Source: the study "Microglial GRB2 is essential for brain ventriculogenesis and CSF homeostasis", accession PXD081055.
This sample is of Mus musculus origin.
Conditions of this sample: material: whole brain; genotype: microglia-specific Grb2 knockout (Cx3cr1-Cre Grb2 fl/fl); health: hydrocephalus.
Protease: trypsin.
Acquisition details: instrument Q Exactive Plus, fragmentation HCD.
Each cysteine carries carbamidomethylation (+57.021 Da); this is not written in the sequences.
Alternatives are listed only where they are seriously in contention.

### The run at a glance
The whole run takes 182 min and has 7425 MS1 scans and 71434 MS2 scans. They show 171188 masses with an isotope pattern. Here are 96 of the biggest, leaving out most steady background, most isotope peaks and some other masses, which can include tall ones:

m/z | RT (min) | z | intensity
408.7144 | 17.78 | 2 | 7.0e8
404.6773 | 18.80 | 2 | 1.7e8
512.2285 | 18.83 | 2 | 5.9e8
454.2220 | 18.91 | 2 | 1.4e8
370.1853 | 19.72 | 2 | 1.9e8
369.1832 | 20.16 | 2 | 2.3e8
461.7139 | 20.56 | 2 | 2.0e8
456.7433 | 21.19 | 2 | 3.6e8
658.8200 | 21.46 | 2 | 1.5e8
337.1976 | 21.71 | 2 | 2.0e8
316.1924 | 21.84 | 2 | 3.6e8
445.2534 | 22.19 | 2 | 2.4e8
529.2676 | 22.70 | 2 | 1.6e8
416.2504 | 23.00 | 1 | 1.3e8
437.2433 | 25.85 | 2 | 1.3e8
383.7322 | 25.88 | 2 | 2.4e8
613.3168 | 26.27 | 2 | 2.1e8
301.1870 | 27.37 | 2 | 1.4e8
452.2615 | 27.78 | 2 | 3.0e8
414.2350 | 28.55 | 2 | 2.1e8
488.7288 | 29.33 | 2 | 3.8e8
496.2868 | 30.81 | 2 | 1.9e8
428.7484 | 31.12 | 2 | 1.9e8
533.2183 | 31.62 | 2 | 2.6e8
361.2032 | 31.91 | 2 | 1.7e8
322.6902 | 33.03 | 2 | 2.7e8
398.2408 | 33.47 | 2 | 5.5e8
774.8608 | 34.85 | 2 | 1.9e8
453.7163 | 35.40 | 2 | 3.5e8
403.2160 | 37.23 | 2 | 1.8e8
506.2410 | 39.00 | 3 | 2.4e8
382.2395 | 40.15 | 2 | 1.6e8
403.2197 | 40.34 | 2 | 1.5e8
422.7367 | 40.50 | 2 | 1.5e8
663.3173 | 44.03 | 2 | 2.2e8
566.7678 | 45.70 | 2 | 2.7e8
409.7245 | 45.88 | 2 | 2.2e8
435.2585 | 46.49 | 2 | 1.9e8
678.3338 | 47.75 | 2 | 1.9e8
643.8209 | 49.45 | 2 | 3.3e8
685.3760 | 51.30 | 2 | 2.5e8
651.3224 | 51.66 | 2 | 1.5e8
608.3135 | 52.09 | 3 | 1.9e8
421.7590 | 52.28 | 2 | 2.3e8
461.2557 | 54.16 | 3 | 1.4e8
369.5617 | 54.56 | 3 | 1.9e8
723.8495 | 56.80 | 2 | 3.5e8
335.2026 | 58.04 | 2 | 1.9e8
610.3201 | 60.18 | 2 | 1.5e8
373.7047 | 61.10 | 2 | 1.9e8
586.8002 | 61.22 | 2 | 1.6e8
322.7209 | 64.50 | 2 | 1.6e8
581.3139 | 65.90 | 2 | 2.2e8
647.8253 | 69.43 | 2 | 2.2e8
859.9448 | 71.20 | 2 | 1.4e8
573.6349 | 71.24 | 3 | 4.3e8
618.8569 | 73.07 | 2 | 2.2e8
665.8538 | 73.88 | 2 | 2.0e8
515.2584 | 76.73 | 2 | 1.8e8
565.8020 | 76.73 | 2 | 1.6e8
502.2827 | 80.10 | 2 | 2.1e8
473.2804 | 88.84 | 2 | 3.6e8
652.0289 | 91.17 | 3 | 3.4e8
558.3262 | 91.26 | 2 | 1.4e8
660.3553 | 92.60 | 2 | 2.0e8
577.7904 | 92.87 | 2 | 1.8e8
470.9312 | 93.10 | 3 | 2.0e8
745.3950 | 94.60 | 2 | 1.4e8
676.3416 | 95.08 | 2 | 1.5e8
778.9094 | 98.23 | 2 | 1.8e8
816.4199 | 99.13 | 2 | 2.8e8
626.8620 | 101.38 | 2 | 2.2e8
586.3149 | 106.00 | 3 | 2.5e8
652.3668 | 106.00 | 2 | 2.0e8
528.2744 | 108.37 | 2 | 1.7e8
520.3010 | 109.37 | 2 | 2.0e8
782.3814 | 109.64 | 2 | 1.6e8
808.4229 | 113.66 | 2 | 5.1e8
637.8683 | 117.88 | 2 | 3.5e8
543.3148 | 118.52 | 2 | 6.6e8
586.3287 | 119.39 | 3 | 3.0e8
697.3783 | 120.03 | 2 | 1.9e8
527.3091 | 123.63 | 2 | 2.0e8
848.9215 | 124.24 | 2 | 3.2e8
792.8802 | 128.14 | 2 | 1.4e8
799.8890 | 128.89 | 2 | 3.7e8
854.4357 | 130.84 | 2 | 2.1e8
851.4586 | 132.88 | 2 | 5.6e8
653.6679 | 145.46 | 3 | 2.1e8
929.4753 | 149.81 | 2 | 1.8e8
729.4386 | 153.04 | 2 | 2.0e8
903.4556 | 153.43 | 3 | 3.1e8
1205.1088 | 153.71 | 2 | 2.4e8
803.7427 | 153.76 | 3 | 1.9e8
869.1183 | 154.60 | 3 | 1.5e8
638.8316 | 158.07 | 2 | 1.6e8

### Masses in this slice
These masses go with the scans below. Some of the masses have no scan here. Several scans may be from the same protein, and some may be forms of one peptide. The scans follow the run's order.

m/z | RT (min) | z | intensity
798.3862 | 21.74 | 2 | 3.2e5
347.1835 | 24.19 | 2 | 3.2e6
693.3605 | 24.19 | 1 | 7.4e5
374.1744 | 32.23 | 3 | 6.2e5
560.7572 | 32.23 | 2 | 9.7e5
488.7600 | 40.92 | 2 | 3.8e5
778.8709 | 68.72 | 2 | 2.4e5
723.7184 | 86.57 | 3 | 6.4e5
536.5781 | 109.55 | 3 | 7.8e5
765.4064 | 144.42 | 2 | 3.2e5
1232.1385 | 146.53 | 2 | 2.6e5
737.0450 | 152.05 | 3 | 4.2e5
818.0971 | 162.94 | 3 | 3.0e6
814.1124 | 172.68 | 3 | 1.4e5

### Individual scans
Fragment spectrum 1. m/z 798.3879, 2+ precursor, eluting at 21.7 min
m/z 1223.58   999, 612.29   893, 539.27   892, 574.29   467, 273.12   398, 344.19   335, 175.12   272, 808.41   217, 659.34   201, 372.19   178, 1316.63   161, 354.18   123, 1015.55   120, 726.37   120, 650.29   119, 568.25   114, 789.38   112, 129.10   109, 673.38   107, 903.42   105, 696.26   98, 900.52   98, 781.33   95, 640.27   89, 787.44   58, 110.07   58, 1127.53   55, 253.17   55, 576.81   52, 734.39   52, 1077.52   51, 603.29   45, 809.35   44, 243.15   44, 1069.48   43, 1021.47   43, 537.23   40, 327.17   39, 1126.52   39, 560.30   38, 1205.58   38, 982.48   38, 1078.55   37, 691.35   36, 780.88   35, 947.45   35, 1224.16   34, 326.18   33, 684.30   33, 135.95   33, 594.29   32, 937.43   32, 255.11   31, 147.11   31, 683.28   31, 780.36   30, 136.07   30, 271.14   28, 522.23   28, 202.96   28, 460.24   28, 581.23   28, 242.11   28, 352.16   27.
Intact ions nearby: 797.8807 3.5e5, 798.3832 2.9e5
Best hit: SGPSDHDLKPNATTR (0.90)
Explained peaks:
175.12,y1
659.34,y6
787.44,y7
900.52,y8
1015.55,y9
576.81,y10 2+
726.37,y13 2+
242.11,b3
581.23,b6
696.26,b7
809.35,b8
937.43,b9
789.38,prec-H2O 2+
110.07,imm(H)
Probable co-eluting peptide: TGGGVPGSSSPHPGTGSR/2 at m/z 797.88, with b4 273.12, b5 372.19, y6 574.29, y8 808.41, b12 1021.47, y12 1126.52, y13 1223.58

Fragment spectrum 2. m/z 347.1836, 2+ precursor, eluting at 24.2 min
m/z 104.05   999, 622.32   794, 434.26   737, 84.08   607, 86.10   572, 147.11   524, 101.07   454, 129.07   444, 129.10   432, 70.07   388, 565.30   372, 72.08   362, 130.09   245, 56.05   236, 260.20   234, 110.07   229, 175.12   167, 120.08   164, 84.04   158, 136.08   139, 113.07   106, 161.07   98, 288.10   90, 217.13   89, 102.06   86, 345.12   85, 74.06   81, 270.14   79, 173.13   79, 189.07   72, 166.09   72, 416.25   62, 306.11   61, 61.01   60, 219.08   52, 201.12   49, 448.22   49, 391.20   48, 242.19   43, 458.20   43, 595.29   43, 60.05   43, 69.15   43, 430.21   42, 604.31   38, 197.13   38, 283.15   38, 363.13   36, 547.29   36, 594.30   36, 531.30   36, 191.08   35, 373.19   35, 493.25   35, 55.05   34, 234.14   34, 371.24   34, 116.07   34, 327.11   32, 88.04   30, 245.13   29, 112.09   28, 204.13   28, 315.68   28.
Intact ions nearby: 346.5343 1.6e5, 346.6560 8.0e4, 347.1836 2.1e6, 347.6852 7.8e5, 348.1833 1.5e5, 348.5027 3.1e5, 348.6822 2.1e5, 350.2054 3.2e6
Best hit: AGMSSLK (0.98)
Explained peaks:
147.11,y1
260.20,y2
434.26,y4
565.30,y5
283.15,y5 2+
622.32,y6
129.07,b2
129.10,y1-H2O
130.09,y1-NH3
242.19,y2-H2O
416.25,y4-H2O
547.29,y5-H2O
604.31,y6-H2O
101.07,a2
161.07,internal GM-CO
173.13,internal SL-CO
189.07,internal GM
191.08,internal MS-CO
201.12,internal SL
219.08,internal MS
288.10,internal MSS-H2O
306.11,internal MSS
363.13,internal GMSS
60.05,imm(S)
84.08,imm(K-NH3)
86.10,imm(L/I)
104.05,imm(M)

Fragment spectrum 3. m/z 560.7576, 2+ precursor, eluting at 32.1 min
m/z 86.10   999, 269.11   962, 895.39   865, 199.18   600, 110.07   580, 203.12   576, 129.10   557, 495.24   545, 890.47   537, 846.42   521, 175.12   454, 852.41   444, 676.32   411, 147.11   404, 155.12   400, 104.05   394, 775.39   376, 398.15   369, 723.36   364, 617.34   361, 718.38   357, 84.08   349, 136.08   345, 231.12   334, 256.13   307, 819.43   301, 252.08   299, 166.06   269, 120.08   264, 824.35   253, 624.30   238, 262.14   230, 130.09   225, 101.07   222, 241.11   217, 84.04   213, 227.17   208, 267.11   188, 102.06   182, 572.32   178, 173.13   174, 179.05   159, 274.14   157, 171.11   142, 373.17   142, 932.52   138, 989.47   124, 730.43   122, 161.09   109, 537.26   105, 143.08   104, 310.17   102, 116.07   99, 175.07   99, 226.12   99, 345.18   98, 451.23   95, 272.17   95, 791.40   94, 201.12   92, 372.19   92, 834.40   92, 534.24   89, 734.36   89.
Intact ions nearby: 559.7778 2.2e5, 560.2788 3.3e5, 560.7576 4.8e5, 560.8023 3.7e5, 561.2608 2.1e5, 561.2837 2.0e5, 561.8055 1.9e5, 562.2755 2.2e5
Best hit: MHEVSFQDK (0.99)
Explained peaks:
147.11,y1
262.14,y2
537.26,y4
624.30,y5
723.36,y6
852.41,y7
989.47,y8
495.24,y8 2+
269.11,b2
398.15,b3
129.10,y1-H2O
130.09,y1-NH3
372.19,y3-H2O
373.17,y3-NH3
834.40,y7-H2O
241.11,a2
84.04,imm(E-H2O)
84.08,imm(K-NH3)
101.07,imm(Q)
102.06,imm(E)
104.05,imm(M)
110.07,imm(H)
120.08,imm(F)
Probable co-eluting peptide: VMATTGGTNLR/2 at m/z 560.79, with y1 175.12, b2 231.12, y6 617.34, y7 718.38, y8 819.43, y9 890.47

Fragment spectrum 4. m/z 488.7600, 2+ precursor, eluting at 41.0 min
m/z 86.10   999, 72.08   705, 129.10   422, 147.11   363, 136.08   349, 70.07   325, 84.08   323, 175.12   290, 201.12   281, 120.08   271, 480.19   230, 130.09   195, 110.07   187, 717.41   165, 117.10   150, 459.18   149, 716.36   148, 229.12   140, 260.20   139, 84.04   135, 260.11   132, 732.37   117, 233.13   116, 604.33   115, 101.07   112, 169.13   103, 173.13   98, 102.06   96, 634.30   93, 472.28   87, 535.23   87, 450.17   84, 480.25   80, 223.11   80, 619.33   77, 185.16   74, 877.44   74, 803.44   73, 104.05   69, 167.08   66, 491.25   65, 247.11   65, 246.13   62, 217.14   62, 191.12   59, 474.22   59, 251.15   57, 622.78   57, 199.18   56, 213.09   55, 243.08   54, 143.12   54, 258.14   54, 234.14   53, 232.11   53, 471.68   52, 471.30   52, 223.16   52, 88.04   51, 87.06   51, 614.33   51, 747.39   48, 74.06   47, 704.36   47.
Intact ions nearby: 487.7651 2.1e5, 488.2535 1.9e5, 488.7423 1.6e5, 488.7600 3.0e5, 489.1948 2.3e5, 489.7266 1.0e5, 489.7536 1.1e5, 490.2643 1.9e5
Best hit: VCLIQESK (0.99)
Explained peaks:
147.11,y1
234.14,y2
491.25,y4
246.13,y4 2+
604.33,y5
717.41,y6
877.44,y7
260.11,b2
614.33,b5
129.10,y1-H2O
130.09,y1-NH3
474.22,y4-NH3
232.11,a2
480.25,prec-NH3 2+
72.08,imm(V)
84.04,imm(E-H2O)
84.08,imm(K-NH3)
86.10,imm(L/I)
101.07,imm(Q)
102.06,imm(E)

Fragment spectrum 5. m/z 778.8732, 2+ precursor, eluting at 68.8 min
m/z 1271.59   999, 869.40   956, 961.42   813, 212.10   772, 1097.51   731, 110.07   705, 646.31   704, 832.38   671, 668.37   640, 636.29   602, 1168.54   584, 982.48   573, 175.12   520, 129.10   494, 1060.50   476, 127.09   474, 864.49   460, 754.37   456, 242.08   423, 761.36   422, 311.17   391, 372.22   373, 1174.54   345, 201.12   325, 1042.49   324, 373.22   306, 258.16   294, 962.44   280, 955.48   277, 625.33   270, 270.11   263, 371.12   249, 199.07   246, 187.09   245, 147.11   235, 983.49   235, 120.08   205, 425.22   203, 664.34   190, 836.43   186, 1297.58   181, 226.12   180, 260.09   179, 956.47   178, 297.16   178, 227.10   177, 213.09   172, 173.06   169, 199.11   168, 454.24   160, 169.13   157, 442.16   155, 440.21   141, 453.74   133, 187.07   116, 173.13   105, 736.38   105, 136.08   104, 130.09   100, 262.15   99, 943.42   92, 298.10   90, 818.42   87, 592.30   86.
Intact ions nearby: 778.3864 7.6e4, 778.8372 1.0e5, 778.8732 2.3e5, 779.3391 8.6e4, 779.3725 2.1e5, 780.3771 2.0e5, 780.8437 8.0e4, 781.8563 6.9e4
Best hit: VWPNVEADGSEPTR (0.99)
Explained peaks:
175.12,y1
373.22,y3
646.31,y6
832.38,y8
961.42,y9
1060.50,y10
1174.54,y11
1271.59,y12
636.29,y12 2+
943.42,y9-H2O
1042.49,y10-H2O
258.16,a2
242.08,internal DGS-H2O
260.09,internal DGS
311.17,internal PNV
440.21,internal PNVE

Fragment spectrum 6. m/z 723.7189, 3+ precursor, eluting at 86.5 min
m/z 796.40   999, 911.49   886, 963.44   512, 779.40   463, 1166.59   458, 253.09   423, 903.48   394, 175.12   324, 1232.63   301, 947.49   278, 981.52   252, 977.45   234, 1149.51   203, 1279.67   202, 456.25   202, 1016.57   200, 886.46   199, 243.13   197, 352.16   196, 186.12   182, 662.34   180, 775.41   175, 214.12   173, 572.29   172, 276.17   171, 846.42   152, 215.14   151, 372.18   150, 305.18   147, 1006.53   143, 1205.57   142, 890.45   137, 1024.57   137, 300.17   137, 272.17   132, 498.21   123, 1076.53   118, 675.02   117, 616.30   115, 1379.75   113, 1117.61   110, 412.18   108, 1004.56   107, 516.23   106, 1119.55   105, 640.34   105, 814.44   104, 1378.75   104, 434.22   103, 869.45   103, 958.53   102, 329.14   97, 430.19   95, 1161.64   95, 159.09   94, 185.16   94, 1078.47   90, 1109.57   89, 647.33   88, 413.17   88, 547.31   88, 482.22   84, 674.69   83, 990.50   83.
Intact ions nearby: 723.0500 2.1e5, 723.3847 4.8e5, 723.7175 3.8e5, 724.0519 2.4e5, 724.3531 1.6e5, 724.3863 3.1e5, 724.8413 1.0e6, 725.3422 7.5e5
Best hit: FKGEETVVIGQGKPYVFDR (0.90)
Explained peaks:
175.12,y1
796.40,y6
981.52,y8
1109.57,y9
1166.59,y10
1279.67,y11
640.34,y11 2+
1378.75,y12
947.49,y17 2+
674.69,y18 3+
276.17,b2
890.45,b8
675.02,y18 3+ iso1
1379.75,y12 iso1
Probable co-eluting peptide: VNDTIQIDLETGK/2 at m/z 723.38, with b2 214.12, y3 305.18, b3 329.14, b4 430.19, y4 434.22, y5 547.31, y6 662.34, y7 775.41, y8 903.48, y9 1016.57, y10 1117.61, y11 1232.63

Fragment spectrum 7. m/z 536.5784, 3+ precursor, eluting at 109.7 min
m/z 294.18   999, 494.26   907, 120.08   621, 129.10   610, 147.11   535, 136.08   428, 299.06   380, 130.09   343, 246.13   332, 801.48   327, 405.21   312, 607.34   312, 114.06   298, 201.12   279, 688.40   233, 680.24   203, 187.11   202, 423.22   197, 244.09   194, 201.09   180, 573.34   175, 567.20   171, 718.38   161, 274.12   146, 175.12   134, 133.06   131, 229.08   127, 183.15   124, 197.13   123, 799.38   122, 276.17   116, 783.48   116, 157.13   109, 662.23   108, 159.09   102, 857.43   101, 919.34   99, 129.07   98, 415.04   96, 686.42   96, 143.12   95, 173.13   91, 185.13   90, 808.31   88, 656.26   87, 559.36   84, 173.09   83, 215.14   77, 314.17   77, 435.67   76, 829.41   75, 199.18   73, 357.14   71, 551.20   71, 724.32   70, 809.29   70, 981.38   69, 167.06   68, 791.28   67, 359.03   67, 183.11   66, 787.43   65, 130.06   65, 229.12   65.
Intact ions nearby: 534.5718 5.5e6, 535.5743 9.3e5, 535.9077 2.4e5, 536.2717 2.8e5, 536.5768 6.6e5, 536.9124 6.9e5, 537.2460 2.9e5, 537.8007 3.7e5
Best hit: not identified

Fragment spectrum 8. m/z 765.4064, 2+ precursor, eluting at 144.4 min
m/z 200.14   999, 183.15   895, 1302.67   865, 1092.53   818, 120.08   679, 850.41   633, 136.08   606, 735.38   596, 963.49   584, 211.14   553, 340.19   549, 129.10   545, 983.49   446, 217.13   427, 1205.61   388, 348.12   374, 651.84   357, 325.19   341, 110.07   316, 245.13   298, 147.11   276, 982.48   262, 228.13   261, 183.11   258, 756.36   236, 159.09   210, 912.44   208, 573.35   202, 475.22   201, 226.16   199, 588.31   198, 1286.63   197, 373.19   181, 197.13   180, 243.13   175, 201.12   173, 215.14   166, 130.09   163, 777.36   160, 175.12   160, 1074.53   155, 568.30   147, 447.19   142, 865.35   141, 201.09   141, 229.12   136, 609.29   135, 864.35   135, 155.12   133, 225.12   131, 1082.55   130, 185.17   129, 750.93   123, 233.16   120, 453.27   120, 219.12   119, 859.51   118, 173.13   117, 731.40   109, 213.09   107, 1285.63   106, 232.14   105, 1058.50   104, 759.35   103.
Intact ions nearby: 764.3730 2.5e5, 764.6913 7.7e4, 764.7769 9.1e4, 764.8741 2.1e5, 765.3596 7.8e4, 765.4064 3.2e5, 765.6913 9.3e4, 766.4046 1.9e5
Best hit: NLPLELDFLNEGR (0.90)
Explained peaks:
175.12,y1
232.14,y2
475.22,y4
588.31,y5
735.38,y6
850.41,y7
963.49,y8
1092.53,y9
1205.61,y10
1302.67,y11
651.84,y11 2+
228.13,b2
325.19,b3
1074.53,y9-H2O
200.14,a2
183.15,internal LP-CO
201.12,internal LD-CO
211.14,internal LP
215.14,internal LE-CO
225.12,internal LE-H2O
229.12,internal LD
243.13,internal LE
340.19,internal PLE
453.27,internal LPLE
568.30,internal PLELD
120.08,imm(F)

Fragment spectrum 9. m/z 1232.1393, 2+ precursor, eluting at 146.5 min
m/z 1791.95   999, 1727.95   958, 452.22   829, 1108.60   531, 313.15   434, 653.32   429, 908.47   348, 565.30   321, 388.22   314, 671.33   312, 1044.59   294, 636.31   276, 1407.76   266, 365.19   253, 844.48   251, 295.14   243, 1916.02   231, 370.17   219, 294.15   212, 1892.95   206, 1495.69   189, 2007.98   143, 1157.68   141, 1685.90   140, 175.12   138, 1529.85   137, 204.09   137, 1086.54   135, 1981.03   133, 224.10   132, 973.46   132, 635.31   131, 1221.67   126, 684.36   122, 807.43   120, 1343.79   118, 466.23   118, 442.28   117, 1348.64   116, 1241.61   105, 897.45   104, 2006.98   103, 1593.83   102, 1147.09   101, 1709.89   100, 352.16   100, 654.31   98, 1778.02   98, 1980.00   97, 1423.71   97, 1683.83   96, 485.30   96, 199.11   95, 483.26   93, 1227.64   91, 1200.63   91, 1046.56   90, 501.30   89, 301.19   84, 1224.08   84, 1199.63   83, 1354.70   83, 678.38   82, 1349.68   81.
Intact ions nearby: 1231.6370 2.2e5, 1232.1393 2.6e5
Best hit: not identified

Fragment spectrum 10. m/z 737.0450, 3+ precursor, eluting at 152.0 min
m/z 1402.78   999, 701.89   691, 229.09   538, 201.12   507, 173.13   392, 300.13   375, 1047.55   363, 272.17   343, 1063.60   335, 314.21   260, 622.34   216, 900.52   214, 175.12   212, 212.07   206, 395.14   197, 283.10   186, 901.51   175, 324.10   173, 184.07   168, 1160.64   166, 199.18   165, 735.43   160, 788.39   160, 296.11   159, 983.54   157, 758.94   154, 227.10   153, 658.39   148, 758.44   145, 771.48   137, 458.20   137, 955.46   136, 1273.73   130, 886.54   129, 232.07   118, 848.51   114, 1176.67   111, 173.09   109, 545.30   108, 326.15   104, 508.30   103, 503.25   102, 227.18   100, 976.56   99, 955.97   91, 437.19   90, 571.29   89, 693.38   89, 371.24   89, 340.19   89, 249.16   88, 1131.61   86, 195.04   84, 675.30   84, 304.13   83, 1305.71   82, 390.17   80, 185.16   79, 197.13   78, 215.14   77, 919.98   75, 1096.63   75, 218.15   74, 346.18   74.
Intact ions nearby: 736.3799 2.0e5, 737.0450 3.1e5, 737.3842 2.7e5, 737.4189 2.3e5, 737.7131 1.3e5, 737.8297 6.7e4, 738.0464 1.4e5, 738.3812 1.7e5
Best hit: NNAACYLPEISQLLNHVPR (0.99)
Explained peaks:
175.12,y1
272.17,y2
371.24,y3
508.30,y4
622.34,y5
735.43,y6
848.51,y7
976.56,y8
1063.60,y9
1402.78,y12
701.89,y12 2+
758.44,y13 2+
919.98,y15 2+
229.09,b2
300.13,b3
693.38,y12-NH3 2+
212.07,b2-NH3
283.10,b3-NH3
173.13,internal IS-CO
197.13,internal VP
199.18,internal LL-CO
201.12,internal IS
227.10,internal PE
227.18,internal LL
232.07,internal AC
296.11,internal CY-CO
324.10,internal CY
340.19,internal LPE
395.14,internal ACY
437.19,internal CYL
503.25,internal YLPE
758.94,y13 2+ iso1

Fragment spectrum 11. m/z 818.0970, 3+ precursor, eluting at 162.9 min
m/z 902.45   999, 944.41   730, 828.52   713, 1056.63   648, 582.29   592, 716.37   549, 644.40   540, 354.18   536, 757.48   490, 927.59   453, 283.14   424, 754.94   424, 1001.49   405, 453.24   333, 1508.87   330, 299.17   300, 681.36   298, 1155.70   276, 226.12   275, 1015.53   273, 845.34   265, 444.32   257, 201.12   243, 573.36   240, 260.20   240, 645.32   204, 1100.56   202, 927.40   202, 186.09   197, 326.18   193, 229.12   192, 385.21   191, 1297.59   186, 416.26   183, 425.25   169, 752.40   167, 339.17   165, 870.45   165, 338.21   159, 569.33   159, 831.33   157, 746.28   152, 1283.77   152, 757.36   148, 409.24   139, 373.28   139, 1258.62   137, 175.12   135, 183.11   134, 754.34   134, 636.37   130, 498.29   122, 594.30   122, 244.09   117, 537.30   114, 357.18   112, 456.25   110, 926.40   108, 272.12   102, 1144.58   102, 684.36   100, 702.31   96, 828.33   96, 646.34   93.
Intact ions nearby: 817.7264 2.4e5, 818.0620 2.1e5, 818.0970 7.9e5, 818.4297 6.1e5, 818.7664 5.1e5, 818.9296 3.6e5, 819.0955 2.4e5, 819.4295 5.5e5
Best hit: NAIDDGCVVPGAGAVEVALAEALIK (0.99)
Explained peaks:
260.20,y2
373.28,y3
444.32,y4
573.36,y5
644.40,y6
757.48,y7
828.52,y8
927.59,y9
1056.63,y10
1155.70,y11
1283.77,y13
1508.87,y16
754.94,y16 2+
186.09,b2
299.17,b3
746.28,b7
845.34,b8
944.41,b9
1297.59,b14
926.40,b9-H2O
927.40,b9-NH3
201.12,internal ID-CO
226.12,internal PGA
229.12,internal ID
272.12,internal AEA
283.14,internal PGAG
354.18,internal PGAGA
357.18,internal GAVE
385.21,internal ALAE
453.24,internal PGAGAV

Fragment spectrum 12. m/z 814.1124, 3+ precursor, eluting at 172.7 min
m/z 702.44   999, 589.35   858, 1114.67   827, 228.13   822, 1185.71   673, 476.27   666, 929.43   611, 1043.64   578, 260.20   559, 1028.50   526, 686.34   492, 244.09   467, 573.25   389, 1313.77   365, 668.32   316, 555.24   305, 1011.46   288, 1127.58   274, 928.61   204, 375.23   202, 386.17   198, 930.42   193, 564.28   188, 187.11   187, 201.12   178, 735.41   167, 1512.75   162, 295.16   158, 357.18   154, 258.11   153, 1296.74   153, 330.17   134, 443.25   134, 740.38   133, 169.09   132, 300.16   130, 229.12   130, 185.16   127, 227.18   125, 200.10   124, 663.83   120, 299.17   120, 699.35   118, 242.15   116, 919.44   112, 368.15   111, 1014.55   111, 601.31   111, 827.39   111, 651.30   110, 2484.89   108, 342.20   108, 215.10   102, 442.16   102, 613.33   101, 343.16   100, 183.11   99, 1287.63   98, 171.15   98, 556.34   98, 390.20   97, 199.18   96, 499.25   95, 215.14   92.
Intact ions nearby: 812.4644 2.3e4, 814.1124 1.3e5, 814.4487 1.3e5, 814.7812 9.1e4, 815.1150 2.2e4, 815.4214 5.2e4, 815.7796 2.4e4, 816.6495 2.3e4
Best hit: LNEDTIQDVVQAADLLLLTDLK (0.99)
Explained peaks:
260.20,y2
375.23,y3
476.27,y4
589.35,y5
702.44,y6
928.61,y8
1043.64,y9
1114.67,y10
1185.71,y11
1313.77,y12
228.13,b2
357.18,b3
573.25,b5
686.34,b6
929.43,b8
1028.50,b9
1296.74,y12-NH3
555.24,b5-H2O
668.32,b6-H2O
1011.46,b9-NH3
187.11,internal DV-CO
199.18,internal LL-CO
200.10,internal QA
201.12,internal DL-CO
215.10,internal DV
215.14,internal TI
227.18,internal LL
229.12,internal DL
242.15,internal IQ
244.09,internal NE
258.11,internal AAD
299.17,internal VQA
300.16,internal ADL
330.17,internal DTI
342.20,internal DLL
343.16,internal QDV
386.17,internal QAAD

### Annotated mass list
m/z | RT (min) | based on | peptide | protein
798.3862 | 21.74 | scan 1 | SGPSDHDLKPNATTR | Pik3c3
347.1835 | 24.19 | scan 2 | AGMSSLK | Cct6a
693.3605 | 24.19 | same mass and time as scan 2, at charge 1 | AGMSSLK | Cct6a
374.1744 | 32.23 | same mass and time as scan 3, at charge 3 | MHEVSFQDK | Kif5c
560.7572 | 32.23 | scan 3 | MHEVSFQDK | Kif5c
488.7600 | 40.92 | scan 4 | VCLIQESK | Sugp2
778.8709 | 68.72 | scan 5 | VWPNVEADGSEPTR | Pik3c3
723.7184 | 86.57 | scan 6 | FKGEETVVIGQGKPYVFDR | Kif5c
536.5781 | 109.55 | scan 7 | unknown | -
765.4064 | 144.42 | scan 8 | NLPLELDFLNEGR | Adck1
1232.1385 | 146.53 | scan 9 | unknown | -
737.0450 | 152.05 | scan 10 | NNAACYLPEISQLLNHVPR | Adck1
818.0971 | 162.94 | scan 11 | NAIDDGCVVPGAGAVEVALAEALIK | Cct6a
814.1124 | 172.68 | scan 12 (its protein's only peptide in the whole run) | LNEDTIQDVVQAADLLLLTDLK | Gan (rests on one peptide)

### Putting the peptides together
- Scans 1 and 5: 2 peptides of Phosphatidylinositol 3-kinase catalytic subunit type 3 (Pik3c3, Q6PF93). These scans cover residues 145-158 and 279-293 of its 887 residues.
- Scans 2 and 11: 2 peptides of T-complex protein 1 subunit zeta (Cct6a, P80317). These scans cover residues 400-424 and 524-530 of its 531 residues.
- Scans 3 and 6: 2 peptides of Kinesin heavy chain isoform 5C (Kif5c, P28738). These scans cover residues 33-51 and 676-684 of its 956 residues.
- Scans 8 and 10: 2 peptides of AarF domain-containing protein kinase 1 (Adck1, Q9D0L4). These scans cover residues 219-231 and 408-426 of its 525 residues.